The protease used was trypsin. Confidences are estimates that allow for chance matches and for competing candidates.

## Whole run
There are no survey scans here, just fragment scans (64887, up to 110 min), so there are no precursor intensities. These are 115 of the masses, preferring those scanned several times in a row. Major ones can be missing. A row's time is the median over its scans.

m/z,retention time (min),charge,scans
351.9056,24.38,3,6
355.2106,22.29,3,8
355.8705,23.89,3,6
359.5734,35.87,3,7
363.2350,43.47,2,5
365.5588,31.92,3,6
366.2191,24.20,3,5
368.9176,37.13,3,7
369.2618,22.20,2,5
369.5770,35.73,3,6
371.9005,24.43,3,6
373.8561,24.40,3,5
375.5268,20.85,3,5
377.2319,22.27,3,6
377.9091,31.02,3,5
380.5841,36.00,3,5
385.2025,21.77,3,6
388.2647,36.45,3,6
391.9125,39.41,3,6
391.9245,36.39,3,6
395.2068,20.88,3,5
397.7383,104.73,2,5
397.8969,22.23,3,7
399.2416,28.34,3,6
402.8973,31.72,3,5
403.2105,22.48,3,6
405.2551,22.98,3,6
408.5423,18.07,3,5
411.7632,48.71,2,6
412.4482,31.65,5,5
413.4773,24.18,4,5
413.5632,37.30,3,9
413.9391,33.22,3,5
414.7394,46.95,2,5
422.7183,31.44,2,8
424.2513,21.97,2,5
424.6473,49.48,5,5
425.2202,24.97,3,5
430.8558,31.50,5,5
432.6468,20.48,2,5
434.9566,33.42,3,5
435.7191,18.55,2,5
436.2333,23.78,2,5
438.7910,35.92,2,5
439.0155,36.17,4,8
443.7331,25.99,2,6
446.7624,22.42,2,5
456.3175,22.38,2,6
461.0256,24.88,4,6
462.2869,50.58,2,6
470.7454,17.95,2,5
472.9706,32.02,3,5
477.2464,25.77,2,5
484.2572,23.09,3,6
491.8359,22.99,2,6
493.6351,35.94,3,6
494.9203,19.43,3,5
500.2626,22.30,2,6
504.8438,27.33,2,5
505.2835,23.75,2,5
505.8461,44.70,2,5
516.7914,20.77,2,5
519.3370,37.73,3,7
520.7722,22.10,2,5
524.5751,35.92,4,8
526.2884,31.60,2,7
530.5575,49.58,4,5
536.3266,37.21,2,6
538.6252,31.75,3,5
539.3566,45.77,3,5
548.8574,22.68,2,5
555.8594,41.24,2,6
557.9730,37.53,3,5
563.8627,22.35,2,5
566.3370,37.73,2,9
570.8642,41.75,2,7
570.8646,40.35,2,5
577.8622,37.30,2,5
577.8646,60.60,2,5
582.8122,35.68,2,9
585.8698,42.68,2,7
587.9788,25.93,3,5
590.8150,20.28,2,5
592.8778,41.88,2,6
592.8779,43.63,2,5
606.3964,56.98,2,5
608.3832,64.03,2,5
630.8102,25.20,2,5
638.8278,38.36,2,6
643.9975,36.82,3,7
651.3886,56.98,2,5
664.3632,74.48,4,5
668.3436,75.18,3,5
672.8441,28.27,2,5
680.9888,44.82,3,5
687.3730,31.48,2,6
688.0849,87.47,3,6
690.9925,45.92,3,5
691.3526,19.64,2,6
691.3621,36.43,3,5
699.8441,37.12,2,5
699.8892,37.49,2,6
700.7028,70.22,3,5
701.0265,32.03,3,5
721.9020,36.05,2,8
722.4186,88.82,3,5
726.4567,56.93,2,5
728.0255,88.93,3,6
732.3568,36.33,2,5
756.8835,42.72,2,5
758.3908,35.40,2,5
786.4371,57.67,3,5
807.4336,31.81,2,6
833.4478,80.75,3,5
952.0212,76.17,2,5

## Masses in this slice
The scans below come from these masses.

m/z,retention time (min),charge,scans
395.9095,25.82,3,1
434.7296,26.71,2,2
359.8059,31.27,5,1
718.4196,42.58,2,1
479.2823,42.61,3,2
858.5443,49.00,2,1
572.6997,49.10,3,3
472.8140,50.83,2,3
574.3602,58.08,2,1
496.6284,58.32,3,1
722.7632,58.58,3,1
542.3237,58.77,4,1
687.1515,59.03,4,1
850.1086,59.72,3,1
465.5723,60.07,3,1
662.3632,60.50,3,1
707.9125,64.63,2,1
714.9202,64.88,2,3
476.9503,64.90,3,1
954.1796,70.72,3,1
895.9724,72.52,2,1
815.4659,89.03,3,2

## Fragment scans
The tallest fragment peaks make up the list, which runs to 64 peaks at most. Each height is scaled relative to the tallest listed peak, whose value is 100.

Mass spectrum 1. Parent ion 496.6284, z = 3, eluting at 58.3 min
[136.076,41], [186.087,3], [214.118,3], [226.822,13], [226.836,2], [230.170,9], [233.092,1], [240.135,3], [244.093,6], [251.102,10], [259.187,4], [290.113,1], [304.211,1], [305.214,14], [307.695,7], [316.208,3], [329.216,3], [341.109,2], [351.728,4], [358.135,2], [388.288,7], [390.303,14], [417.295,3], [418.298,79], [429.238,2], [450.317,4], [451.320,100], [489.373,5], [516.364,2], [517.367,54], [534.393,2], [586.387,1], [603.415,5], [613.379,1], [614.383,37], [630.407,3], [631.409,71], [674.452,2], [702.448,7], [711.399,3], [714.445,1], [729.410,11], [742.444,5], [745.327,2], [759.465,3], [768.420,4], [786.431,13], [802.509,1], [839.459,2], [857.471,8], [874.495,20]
Call: [+304.2071]-LVNAGDYK[+304.2071]
How sure: high, 99%
Ions assigned: 136.076 (immonium Y), 186.087 (internal NA), 214.118 (internal VN), 244.093 (internal AGD), 305.214 (tag ion), 307.695 (y2²⁺), 358.135 (internal NAGD), 390.303 (a1), 418.298 (b1), 429.238 (y5²⁺), 451.320 (y1), 489.373 (a2), 517.367 (b2), 603.415 (a3), 614.383 (y2), 631.409 (b3), 674.452 (a4), 702.448 (b4), 711.399 (y3-H2O), 729.410 (y3), 742.444 (b5-NH3), 759.465 (b5), 768.420 (y4-H2O), 786.431 (y4), 839.459 (y5-H2O), 857.471 (y5), 874.495 (b6)

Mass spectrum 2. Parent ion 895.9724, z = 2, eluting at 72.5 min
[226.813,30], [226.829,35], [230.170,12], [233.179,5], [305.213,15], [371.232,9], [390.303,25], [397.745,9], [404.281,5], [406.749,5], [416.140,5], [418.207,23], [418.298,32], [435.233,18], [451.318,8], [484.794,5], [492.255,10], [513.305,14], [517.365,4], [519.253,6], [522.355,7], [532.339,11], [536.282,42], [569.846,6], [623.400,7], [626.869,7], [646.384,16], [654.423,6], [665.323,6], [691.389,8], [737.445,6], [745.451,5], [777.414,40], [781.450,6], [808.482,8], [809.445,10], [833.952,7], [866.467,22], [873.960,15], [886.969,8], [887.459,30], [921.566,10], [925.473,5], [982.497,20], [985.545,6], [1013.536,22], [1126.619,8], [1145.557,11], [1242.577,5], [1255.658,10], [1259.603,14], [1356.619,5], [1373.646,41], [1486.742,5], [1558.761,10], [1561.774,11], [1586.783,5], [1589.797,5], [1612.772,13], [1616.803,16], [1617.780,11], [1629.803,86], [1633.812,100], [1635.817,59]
Call: [+304.2071]-INNYGFIETPYR
How sure: high, 99%
Ions assigned: 305.213 (tag ion), 390.303 (a1), 418.207 (y3-NH3), 418.298 (b1), 435.233 (y3), 519.253 (y4-NH3), 532.339 (b2), 536.282 (y4), 646.384 (b3), 665.323 (y5), 781.450 (a4), 809.445 (b4), 866.467 (b5), 886.969 (prec-H2O²⁺), 887.459 (prec-NH3²⁺), 925.473 (y7), 982.497 (y8), 985.545 (a6), 1013.536 (b6), 1126.619 (b7), 1145.557 (y9), 1242.577 (y10-NH3), 1255.658 (b8), 1259.603 (y10), 1356.619 (y11-NH3), 1373.646 (y11)

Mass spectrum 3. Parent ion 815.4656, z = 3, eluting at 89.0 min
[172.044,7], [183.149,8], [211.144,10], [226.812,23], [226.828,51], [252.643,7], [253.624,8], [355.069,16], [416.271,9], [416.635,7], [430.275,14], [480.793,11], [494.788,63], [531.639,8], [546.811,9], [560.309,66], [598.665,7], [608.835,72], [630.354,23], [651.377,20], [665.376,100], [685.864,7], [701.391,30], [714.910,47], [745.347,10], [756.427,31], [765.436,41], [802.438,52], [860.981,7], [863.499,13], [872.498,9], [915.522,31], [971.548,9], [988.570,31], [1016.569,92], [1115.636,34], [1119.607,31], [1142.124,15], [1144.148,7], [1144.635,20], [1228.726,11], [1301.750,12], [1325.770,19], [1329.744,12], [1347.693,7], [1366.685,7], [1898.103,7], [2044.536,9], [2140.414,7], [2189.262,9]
Call: [+304.2071]-RLEGVEMPLVTLTAAEALAR
How sure: high, 99%
Ions assigned: 183.149 (internal PL-CO), 211.144 (internal PL), 430.275 (y4), 494.788 (b6²⁺), 560.309 (b7²⁺), 608.835 (b8²⁺), 630.354 (y6), 665.376 (b9²⁺), 701.391 (y7), 714.910 (b10²⁺), 756.427 (b11-H2O²⁺), 765.436 (b11²⁺), 802.438 (y8), 863.499 (b13-H2O²⁺), 872.498 (b13²⁺), 915.522 (y9), 971.548 (b6-NH3), 988.570 (b6), 1016.569 (y10), 1115.636 (y11), 1119.607 (b7), 1228.726 (y12), 1301.750 (a9), 1325.770 (y13), 1329.744 (b9)

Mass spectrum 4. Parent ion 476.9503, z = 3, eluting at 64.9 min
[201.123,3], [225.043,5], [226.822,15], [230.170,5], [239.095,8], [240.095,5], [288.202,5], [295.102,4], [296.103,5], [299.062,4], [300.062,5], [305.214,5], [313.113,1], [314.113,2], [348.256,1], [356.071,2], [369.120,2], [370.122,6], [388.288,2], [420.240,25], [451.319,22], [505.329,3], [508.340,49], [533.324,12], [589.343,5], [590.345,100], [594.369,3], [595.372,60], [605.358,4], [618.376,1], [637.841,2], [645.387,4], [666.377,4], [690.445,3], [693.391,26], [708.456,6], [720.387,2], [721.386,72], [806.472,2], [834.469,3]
Call: [+304.2071]-DIGMLSGK[+304.2071]
How sure: high, 99%
Ions assigned: 201.123 (internal LS), 305.214 (tag ion), 420.240 (b1), 451.319 (y1), 505.329 (a2), 508.340 (y2), 533.324 (b2), 590.345 (b3), 595.372 (y3), 690.445 (y4-H2O), 693.391 (a4), 708.456 (y4), 721.386 (b4), 806.472 (a5), 834.469 (b5)

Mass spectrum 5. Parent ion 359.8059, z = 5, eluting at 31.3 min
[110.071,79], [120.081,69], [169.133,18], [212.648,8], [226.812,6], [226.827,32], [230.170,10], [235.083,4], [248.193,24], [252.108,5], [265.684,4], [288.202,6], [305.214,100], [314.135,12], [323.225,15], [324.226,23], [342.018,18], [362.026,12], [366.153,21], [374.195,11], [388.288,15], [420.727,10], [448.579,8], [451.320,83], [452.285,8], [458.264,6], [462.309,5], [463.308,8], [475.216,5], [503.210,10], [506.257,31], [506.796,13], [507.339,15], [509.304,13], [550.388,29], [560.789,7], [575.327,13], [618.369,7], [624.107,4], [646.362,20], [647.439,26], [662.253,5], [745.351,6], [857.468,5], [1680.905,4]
Call: [+304.2071]-FGHHGGNHPVK[+304.2071]
How sure: high, 99%
Ions assigned: 110.071 (immonium H), 120.081 (immonium F), 252.108 (internal NH), 305.214 (tag ion), 324.226 (y3²⁺), 366.153 (internal HGGN), 420.727 (b5²⁺), 448.579 (y10³⁺), 451.320 (y1), 452.285 (b1), 506.257 (b7²⁺), 506.796 (y7²⁺), 509.304 (b2), 550.388 (y2), 575.327 (y8²⁺), 618.369 (a3), 646.362 (b3), 647.439 (y3)

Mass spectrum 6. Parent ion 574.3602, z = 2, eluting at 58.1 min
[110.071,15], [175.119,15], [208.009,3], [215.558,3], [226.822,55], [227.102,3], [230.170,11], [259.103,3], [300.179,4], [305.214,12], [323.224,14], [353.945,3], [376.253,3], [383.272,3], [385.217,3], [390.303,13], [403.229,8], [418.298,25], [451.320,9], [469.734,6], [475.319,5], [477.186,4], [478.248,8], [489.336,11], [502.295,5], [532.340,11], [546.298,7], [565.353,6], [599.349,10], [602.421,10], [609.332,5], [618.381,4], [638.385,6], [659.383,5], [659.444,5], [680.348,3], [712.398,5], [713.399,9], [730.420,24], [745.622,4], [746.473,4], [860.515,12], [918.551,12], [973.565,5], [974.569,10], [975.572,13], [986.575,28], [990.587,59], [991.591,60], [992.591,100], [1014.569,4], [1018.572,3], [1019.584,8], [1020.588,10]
Call: [+304.2071]-IAIGSGGLR
How sure: high, 99%
Ions assigned: 175.119 (y1), 259.103 (internal GSGG), 305.214 (tag ion), 385.217 (y4-NH3), 390.303 (a1), 418.298 (b1), 489.336 (b2), 546.298 (y6), 565.353 (prec-H2O²⁺), 602.421 (b3), 659.383 (y7), 659.444 (b4), 713.399 (y8-NH3), 730.420 (y8), 746.473 (b5), 860.515 (b7)

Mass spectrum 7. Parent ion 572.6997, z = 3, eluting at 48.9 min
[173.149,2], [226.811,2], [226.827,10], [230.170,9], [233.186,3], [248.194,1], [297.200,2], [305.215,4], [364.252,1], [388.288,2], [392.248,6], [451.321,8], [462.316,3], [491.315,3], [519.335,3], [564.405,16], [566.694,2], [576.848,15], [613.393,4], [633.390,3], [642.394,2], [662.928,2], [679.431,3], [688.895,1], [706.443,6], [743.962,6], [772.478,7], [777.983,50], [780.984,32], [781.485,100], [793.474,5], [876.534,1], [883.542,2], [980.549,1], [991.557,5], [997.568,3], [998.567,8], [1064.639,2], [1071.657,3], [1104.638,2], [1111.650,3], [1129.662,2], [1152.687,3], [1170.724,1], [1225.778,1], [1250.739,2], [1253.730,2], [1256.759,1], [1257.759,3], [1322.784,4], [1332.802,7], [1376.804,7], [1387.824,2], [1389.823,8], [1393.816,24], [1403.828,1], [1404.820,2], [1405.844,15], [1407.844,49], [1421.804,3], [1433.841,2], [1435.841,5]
Call: [+304.2071]-SVK[+304.2071]NDLK[+304.2071]
How sure: high, 99%
Ions assigned: 305.215 (tag ion), 364.252 (a1), 392.248 (b1), 451.321 (y1), 462.316 (b3²⁺), 491.315 (b2), 519.335 (b4²⁺), 564.405 (y2), 566.694 (prec-H2O³⁺), 576.848 (b5²⁺), 613.393 (y5²⁺), 633.390 (b6²⁺), 662.928 (y6²⁺), 679.431 (y3), 793.474 (y4), 1152.687 (b5), 1225.778 (y5)

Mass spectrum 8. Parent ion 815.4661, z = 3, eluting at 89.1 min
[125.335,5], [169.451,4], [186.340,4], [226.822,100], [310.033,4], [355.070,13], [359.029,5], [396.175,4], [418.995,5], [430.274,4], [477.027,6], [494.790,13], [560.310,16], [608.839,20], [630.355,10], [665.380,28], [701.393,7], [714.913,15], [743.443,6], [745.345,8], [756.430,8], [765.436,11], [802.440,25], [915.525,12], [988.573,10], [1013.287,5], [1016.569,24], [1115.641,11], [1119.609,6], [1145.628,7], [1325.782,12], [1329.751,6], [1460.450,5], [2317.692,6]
The same precursor as scan 3 and at about the same time. Recurring here: that scan's y4, y6, y7, y8, y9, y10, y11 and y13.
Call: [+304.2071]-RLEGVEMPLVTLTAAEALAR
How sure: high, 99%
Ions assigned: 430.274 (y4), 494.790 (b6²⁺), 560.310 (b7²⁺), 608.839 (b8²⁺), 630.355 (y6), 665.380 (b9²⁺), 701.393 (y7), 714.913 (b10²⁺), 743.443 (b4-NH3), 756.430 (b11-H2O²⁺), 765.436 (b11²⁺), 802.440 (y8), 915.525 (y9), 988.573 (b6), 1016.569 (y10), 1115.641 (y11), 1119.609 (b7), 1325.782 (y13), 1329.751 (b9)

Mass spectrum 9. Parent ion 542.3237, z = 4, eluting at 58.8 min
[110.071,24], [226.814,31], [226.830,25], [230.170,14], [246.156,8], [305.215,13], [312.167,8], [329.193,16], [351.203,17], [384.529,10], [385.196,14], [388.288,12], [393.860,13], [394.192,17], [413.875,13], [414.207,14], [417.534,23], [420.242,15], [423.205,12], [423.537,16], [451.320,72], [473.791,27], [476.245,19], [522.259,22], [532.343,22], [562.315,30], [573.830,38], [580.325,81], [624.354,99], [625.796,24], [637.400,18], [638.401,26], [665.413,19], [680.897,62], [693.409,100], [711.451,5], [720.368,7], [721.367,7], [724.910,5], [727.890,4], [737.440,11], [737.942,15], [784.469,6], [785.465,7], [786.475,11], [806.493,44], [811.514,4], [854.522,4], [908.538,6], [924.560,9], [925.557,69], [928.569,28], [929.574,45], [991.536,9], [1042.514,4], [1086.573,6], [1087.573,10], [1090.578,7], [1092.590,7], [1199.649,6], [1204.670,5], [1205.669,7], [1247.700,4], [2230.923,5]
Call: [+304.2071]-TSSIIITAEGQK[+304.2071]PGR
How sure: medium, 65%
Next best: [+304.2071]-TSSILITAEGQK[+304.2071]PGR, very low, 35%
Mass alone cannot separate the I and L versions.
Ions assigned under the best match: 305.215 (tag ion), 312.167 (y3-NH3), 329.193 (y3), 473.791 (y6²⁺), 562.315 (b3-H2O), 573.830 (y8²⁺), 580.325 (b3), 624.354 (y9²⁺), 665.413 (a4), 680.897 (y10²⁺), 693.409 (b4), 737.440 (y11²⁺), 737.942 (y11²⁺ 13C), 785.465 (y12-NH3²⁺), 806.493 (b5), 1247.700 (y9)

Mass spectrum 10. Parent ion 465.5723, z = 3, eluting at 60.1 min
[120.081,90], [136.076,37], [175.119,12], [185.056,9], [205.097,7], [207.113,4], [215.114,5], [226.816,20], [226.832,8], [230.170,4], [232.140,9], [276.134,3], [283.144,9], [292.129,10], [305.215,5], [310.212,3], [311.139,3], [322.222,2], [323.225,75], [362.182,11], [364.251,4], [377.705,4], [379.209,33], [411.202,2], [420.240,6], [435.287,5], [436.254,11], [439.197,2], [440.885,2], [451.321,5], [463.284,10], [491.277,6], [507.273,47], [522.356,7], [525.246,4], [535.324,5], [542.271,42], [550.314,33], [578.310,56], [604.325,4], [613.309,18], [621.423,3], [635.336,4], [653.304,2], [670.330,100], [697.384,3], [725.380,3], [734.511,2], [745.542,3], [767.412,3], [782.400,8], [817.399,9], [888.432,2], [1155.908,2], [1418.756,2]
Call: [+304.2071]-DSAFGAYFGR
How sure: high, 99%
Ions assigned: 120.081 (immonium F), 136.076 (immonium Y), 175.119 (y1), 205.097 (internal FG), 215.114 (y2-NH3), 232.140 (y2), 276.134 (internal AFG), 283.144 (internal YF-CO), 292.129 (internal GAY), 305.215 (tag ion), 311.139 (internal YF), 362.182 (y3-NH3), 379.209 (y3), 420.240 (b1), 439.197 (internal FGAY), 507.273 (b2), 525.246 (y4-NH3), 542.271 (y4), 550.314 (a3), 578.310 (b3), 613.309 (y5), 653.304 (y6-NH3), 670.330 (y6), 697.384 (a4), 725.380 (b4), 782.400 (b5), 817.399 (y7), 888.432 (y8)

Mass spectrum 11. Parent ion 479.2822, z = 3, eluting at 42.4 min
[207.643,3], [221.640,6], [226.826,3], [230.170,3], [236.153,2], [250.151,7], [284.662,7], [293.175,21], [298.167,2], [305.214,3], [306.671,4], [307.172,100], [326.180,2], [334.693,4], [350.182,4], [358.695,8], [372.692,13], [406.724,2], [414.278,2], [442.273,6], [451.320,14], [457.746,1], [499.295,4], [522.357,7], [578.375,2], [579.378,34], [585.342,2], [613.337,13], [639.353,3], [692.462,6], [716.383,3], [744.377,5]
Call: [+304.2071]-HGNMLGAK[+304.2071]
How sure: high, 99%
Ions assigned: 221.640 (b1²⁺), 250.151 (b2²⁺), 298.167 (b3-H2O²⁺), 305.214 (tag ion), 307.172 (b3²⁺), 372.692 (b4²⁺), 414.278 (a1), 442.273 (b1), 451.320 (y1), 457.746 (b6²⁺), 499.295 (b2), 522.357 (y2), 579.378 (y3), 585.342 (a3), 613.337 (b3), 692.462 (y4), 716.383 (a4), 744.377 (b4)

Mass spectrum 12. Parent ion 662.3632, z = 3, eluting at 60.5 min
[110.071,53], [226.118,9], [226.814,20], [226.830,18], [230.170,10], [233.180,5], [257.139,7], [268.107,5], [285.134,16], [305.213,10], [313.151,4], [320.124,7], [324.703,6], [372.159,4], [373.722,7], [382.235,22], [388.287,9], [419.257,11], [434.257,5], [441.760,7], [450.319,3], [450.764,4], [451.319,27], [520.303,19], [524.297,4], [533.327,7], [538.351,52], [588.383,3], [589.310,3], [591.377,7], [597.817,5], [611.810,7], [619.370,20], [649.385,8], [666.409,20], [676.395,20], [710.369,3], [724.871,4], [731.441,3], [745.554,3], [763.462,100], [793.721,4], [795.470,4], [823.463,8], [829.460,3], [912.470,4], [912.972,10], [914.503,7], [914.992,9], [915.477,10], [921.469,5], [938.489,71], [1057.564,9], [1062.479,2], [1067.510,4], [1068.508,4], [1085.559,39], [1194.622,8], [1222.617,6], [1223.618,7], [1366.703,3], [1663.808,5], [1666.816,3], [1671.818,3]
Call: [+304.2071]-NTVGFDFHPQSK[+304.2071]
How sure: high, 99%
Ions assigned: 110.071 (immonium H), 226.118 (internal PQ), 257.139 (internal FH-CO), 285.134 (internal FH), 305.213 (tag ion), 313.151 (internal PQS), 320.124 (internal GFD), 324.703 (y3-H2O²⁺), 373.722 (y4-NH3²⁺), 382.235 (y4²⁺), 419.257 (b1), 441.760 (y5-H2O²⁺), 450.764 (y5²⁺), 451.319 (y1), 520.303 (b2), 524.297 (y6²⁺), 538.351 (y2), 591.377 (a3), 611.810 (b8²⁺), 619.370 (b3), 649.385 (y3-NH3), 666.409 (y3), 676.395 (b4), 724.871 (y10-NH3²⁺), 763.462 (y4), 795.470 (a5), 823.463 (b5), 921.469 (b6-NH3), 938.489 (b6), 1057.564 (a7), 1085.559 (b7), 1194.622 (a8), 1222.617 (b8), 1223.618 (b8 13C), 1366.703 (y9)

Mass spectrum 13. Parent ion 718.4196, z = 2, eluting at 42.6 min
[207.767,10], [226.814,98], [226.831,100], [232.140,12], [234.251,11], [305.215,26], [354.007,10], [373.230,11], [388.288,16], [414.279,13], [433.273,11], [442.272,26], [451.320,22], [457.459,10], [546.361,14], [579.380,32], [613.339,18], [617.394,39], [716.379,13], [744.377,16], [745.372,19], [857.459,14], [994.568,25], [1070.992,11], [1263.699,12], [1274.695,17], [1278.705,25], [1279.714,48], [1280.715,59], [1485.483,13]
The same neutral mass as scan 11, in a different charge state and at about the same time. Shared peaks include that scan's b1, b3, b4, y1 and y3.
Call: [+304.2071]-HGNMLGAK[+304.2071]
How sure: high, 98%
Ions assigned: 305.215 (tag ion), 414.279 (a1), 442.272 (b1), 451.320 (y1), 579.380 (y3), 613.339 (b3), 716.379 (a4), 744.377 (b4), 857.459 (b5), 994.568 (y7)

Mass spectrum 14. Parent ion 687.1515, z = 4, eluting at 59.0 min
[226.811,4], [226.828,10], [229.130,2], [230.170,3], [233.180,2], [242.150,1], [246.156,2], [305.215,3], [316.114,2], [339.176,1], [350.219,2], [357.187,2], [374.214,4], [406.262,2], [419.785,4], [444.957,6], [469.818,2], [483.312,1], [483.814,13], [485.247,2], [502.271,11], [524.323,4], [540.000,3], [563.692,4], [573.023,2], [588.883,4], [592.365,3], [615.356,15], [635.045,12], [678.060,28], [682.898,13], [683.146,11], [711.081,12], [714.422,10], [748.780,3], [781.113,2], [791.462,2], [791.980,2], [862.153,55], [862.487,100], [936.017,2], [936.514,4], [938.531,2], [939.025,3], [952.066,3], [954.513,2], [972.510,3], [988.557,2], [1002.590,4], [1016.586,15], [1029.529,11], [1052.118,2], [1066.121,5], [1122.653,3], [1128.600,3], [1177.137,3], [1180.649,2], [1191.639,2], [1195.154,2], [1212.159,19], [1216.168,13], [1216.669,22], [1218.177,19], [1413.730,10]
Call: [+304.2071]-TK[+304.2071]QPIRPTSVGEEVLQQAR
How sure: high, 99%
Ions assigned: 229.130 (y2-NH3), 246.156 (y2), 305.215 (tag ion), 316.114 (internal GEE), 357.187 (y3-NH3), 374.214 (y3), 406.262 (b1), 419.785 (b2²⁺), 444.957 (b6³⁺), 483.814 (b3²⁺), 485.247 (y4-NH3), 502.271 (y4), 540.000 (b9³⁺), 573.023 (b10³⁺), 588.883 (b5²⁺), 615.356 (y5), 635.045 (b12³⁺), 678.060 (b13³⁺), 682.898 (prec-NH3⁴⁺), 683.146 (prec-NH3⁴⁺ 13C), 711.081 (b14³⁺), 714.422 (y6), 748.780 (b15³⁺), 791.462 (b16³⁺), 952.066 (b12²⁺), 954.513 (y17²⁺), 972.510 (y8), 1016.586 (b13²⁺), 1029.529 (y9), 1066.121 (b14²⁺), 1122.653 (b15²⁺), 1128.600 (y10), 1413.730 (y13)

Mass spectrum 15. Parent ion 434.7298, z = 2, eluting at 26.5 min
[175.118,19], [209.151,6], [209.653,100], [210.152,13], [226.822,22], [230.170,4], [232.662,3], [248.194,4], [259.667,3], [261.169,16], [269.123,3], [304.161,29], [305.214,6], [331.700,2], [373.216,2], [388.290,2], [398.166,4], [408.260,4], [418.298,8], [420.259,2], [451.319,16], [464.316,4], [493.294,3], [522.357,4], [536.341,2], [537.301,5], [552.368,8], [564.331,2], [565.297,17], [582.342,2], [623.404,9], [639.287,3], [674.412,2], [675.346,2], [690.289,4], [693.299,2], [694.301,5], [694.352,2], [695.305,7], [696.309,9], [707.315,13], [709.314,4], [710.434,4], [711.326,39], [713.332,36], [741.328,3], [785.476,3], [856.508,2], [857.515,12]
Call: not identified

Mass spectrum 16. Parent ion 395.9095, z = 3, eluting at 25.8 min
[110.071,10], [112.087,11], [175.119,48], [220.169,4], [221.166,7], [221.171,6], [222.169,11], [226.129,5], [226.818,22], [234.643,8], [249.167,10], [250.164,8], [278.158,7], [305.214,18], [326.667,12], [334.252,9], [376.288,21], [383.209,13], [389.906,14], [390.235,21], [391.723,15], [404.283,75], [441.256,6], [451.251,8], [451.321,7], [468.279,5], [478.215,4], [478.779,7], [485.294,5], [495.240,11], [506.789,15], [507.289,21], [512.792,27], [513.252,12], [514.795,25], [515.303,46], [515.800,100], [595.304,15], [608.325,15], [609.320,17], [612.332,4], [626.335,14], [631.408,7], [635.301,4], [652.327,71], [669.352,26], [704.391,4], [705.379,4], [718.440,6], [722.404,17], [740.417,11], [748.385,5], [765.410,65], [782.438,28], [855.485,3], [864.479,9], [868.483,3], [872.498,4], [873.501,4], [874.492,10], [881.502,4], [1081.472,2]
Call: [+304.2071]-VLGGSHRR
How sure: high, 99%
Ions assigned: 110.071 (immonium H), 112.087 (immonium R-NH3), 175.119 (y1), 226.129 (y3-NH3²⁺), 234.643 (y3²⁺), 278.158 (y4²⁺), 305.214 (tag ion), 326.667 (y6-NH3²⁺), 376.288 (a1), 383.209 (y7-NH3²⁺), 389.906 (prec-H2O³⁺), 390.235 (prec-NH3³⁺), 391.723 (y7²⁺), 404.283 (b1), 451.251 (y3-NH3), 468.279 (y3), 595.304 (y5-NH3), 612.332 (y5), 631.408 (b4), 652.327 (y6-NH3), 669.352 (y6), 718.440 (b5), 765.410 (y7-NH3), 782.438 (y7)

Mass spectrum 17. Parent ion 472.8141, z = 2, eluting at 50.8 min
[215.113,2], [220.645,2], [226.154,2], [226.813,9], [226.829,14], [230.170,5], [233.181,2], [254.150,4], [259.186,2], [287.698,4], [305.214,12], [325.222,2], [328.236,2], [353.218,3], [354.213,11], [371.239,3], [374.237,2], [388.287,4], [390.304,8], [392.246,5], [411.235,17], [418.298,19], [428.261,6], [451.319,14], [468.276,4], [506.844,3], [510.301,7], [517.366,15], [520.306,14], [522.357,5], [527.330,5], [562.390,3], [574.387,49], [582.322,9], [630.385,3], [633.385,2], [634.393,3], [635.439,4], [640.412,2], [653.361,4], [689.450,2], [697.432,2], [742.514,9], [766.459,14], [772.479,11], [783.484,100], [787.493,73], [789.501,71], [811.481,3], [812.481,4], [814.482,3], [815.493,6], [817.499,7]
Call: none found

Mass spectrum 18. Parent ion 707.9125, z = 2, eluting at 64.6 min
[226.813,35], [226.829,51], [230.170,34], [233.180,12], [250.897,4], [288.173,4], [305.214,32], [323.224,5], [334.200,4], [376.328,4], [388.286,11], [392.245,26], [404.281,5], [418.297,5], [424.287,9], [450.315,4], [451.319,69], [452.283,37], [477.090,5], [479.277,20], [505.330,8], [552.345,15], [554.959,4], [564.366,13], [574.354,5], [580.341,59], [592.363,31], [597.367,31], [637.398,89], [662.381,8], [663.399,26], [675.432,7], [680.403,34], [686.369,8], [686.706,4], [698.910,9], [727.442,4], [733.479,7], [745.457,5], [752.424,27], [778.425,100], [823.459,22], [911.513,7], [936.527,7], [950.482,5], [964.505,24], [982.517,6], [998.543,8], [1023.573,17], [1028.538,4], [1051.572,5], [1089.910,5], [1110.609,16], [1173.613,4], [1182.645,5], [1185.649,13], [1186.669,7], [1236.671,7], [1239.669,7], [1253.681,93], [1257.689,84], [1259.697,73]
Call: [+304.2071]-SSLADWK[+304.2071]
How sure: high, 99%
Ions assigned: 305.214 (tag ion), 392.245 (b1), 451.319 (y1), 479.277 (b2), 564.366 (a3), 574.354 (b3-H2O), 592.363 (b3), 637.398 (y2), 663.399 (b4), 698.910 (prec-H2O²⁺), 752.424 (y3), 778.425 (b5), 823.459 (y4), 964.505 (b6), 1023.573 (y6)

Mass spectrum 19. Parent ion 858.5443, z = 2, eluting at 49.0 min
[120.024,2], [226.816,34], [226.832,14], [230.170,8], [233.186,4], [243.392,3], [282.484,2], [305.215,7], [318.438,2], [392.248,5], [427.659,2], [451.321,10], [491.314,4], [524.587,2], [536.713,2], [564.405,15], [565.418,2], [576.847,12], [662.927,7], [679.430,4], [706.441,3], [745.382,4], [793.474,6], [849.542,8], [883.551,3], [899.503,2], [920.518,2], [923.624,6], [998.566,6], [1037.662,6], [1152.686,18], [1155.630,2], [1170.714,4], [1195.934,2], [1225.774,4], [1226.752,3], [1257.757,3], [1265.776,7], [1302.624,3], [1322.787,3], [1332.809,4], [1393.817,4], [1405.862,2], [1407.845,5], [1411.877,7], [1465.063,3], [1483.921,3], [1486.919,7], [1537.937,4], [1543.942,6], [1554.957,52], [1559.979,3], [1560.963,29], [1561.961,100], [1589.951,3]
The same neutral mass as scan 7, at another charge and at about the same time. Shared peaks include that scan's b5, b5²⁺, y1, y2, y3, y4, y5 and y6²⁺.
Call: [+304.2071]-SVK[+304.2071]NDLK[+304.2071]
How sure: high, 99%
Ions assigned: 305.215 (tag ion), 392.248 (b1), 451.321 (y1), 491.314 (b2), 564.405 (y2), 576.847 (b5²⁺), 662.927 (y6²⁺), 679.430 (y3), 793.474 (y4), 849.542 (prec-H2O²⁺), 923.624 (b3), 1037.662 (b4), 1152.686 (b5), 1225.774 (y5), 1265.776 (b6)

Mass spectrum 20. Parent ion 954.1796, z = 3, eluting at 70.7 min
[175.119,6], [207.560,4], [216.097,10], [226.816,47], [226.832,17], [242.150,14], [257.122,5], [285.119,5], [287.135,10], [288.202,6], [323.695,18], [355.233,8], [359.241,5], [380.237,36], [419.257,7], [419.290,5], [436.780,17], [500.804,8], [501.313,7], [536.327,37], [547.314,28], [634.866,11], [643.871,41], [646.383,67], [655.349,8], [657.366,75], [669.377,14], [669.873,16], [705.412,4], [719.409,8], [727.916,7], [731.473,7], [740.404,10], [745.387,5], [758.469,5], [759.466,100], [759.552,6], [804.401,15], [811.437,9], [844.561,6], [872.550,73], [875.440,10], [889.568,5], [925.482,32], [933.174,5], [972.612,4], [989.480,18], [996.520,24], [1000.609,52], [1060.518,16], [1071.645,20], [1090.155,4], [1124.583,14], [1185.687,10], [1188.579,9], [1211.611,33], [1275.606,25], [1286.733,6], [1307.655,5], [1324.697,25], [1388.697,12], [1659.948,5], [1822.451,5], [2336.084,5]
Call: [+304.2071]-NQVLLQANTSVLSQANAM[+15.9949]PNSALR
How sure: high, 99%
Ions assigned: 175.119 (y1), 216.097 (internal NT), 242.150 (internal LQ), 257.122 (internal ANA), 287.135 (internal ANT), 288.202 (y2), 355.233 (internal LLQ), 359.241 (y3), 419.257 (b1), 547.314 (b2), 646.383 (b3), 657.366 (y6), 731.473 (a4), 740.404 (y7-CH4SO), 759.466 (b4), 804.401 (y7), 811.437 (y8-CH4SO), 844.561 (a5), 872.550 (b5), 875.440 (y8), 925.482 (y9-CH4SO), 972.612 (a6), 989.480 (y9), 996.520 (y10-CH4SO), 1000.609 (b6), 1060.518 (y10), 1071.645 (b7), 1124.583 (y11-CH4SO), 1185.687 (b8), 1188.579 (y11), 1211.611 (y12-CH4SO), 1275.606 (y12), 1286.733 (b9), 1324.697 (y13-CH4SO), 1388.697 (y13)

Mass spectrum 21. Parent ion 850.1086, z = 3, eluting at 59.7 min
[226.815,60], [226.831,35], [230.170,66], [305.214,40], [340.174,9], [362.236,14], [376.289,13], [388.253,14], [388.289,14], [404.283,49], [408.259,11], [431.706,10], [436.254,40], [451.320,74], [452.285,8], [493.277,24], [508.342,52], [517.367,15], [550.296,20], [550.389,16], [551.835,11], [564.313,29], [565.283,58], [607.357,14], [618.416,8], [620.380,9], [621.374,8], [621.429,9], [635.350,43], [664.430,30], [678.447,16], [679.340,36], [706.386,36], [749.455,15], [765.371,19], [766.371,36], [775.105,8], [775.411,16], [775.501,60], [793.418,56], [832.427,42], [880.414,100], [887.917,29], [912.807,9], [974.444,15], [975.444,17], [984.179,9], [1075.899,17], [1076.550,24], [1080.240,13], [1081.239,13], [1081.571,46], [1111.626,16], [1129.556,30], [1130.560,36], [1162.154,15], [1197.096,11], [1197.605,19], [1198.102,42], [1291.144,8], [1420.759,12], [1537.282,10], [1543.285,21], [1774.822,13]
Call: [+304.2071]-FYRENDPTNSMNPGIGK[+304.2071]
How sure: fairly high, 90%
Ions assigned: 305.214 (tag ion), 388.253 (y5²⁺), 451.320 (y1), 452.285 (b1), 508.342 (y2), 565.283 (b6²⁺), 621.429 (y3), 678.447 (y4), 775.501 (y5), 1129.556 (b6), 1130.560 (b6 13C)

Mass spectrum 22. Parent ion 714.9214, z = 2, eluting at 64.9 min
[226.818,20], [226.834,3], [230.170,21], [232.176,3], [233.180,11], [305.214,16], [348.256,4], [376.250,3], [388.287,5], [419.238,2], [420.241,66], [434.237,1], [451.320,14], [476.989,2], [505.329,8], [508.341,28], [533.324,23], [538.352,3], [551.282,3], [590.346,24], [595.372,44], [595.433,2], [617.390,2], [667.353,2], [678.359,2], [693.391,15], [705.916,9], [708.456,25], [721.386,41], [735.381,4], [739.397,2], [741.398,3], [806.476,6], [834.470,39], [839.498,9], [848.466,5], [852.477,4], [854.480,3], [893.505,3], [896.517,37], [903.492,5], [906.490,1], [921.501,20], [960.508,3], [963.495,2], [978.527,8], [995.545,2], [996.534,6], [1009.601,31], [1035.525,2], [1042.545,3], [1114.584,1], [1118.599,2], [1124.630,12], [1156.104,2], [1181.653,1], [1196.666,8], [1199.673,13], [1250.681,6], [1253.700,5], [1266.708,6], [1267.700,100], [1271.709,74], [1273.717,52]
The same neutral mass as scan 4, at another charge and at about the same time. Shared peaks include scan 4's b2, b3, b4, b5, y1, y2, y3 and y4.
Call: [+304.2071]-DIGMLSGK[+304.2071]
How sure: high, 99%
Ions assigned: 305.214 (tag ion), 420.241 (b1), 451.320 (y1), 505.329 (a2), 508.341 (y2), 533.324 (b2), 590.346 (b3), 595.372 (y3), 693.391 (a4), 705.916 (prec-H2O²⁺), 708.456 (y4), 721.386 (b4), 806.476 (a5), 834.470 (b5), 839.498 (y5), 893.505 (a6), 896.517 (y6), 903.492 (b6-H2O), 921.501 (b6), 960.508 (b7-H2O), 978.527 (b7), 1009.601 (y7)

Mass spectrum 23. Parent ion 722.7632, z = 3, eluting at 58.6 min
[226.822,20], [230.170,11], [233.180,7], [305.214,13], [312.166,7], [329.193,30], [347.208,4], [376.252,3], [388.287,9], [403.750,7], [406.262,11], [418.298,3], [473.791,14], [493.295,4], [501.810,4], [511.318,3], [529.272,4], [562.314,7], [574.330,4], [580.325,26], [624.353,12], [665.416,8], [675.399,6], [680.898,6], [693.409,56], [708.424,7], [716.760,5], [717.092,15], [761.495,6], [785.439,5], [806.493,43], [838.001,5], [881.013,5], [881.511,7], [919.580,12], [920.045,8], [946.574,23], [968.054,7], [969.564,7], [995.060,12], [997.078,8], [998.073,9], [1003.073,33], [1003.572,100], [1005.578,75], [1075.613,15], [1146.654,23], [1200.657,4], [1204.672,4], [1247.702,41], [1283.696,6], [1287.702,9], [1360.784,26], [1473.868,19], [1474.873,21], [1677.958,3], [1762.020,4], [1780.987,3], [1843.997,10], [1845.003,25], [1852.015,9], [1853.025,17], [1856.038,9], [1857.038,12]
Call: [+304.2071]-TSSIIITAEGQK[+304.2071]PGR
How sure: medium, 65%
Next best: [+304.2071]-TSSILITAEGQK[+304.2071]PGR, very low, 35%
Mass alone cannot separate the I and L versions.
Ions assigned under the best match: 305.214 (tag ion), 312.166 (y3-NH3), 329.193 (y3), 406.262 (b1), 473.791 (y6²⁺), 493.295 (b2), 562.314 (b3-H2O), 580.325 (b3), 624.353 (y9²⁺), 665.416 (a4), 675.399 (b4-H2O), 680.898 (y10²⁺), 693.409 (b4), 716.760 (prec-H2O³⁺), 717.092 (prec-NH3³⁺), 761.495 (y4), 806.493 (b5), 881.013 (y14²⁺), 881.511 (y14²⁺ 13C), 919.580 (b6), 946.574 (y6), 1075.613 (y7), 1146.654 (y8), 1247.702 (y9), 1360.784 (y10), 1473.868 (y11), 1474.873 (y11 13C)

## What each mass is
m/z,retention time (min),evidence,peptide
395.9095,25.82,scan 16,[+304.2071]-VLGGSHRR
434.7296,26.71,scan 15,not assigned
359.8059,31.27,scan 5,[+304.2071]-FGHHGGNHPVK[+304.2071]
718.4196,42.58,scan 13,[+304.2071]-HGNMLGAK[+304.2071]
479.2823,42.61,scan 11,[+304.2071]-HGNMLGAK[+304.2071]
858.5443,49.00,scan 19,[+304.2071]-SVK[+304.2071]NDLK[+304.2071]
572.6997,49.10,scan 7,[+304.2071]-SVK[+304.2071]NDLK[+304.2071]
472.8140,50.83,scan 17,not assigned
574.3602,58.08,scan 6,[+304.2071]-IAIGSGGLR
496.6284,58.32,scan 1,[+304.2071]-LVNAGDYK[+304.2071]
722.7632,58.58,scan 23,[+304.2071]-TSSIIITAEGQK[+304.2071]PGR (I or L uncertain)
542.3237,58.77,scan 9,[+304.2071]-TSSIIITAEGQK[+304.2071]PGR (I or L uncertain)
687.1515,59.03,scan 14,[+304.2071]-TK[+304.2071]QPIRPTSVGEEVLQQAR
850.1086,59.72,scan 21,[+304.2071]-FYRENDPTNSMNPGIGK[+304.2071]
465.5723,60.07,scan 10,[+304.2071]-DSAFGAYFGR
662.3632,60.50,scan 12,[+304.2071]-NTVGFDFHPQSK[+304.2071]
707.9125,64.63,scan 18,[+304.2071]-SSLADWK[+304.2071]
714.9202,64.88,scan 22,[+304.2071]-DIGMLSGK[+304.2071]
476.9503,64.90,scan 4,[+304.2071]-DIGMLSGK[+304.2071]
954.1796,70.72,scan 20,[+304.2071]-NQVLLQANTSVLSQANAM[+15.9949]PNSALR
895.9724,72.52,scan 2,[+304.2071]-INNYGFIETPYR
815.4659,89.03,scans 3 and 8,[+304.2071]-RLEGVEMPLVTLTAAEALAR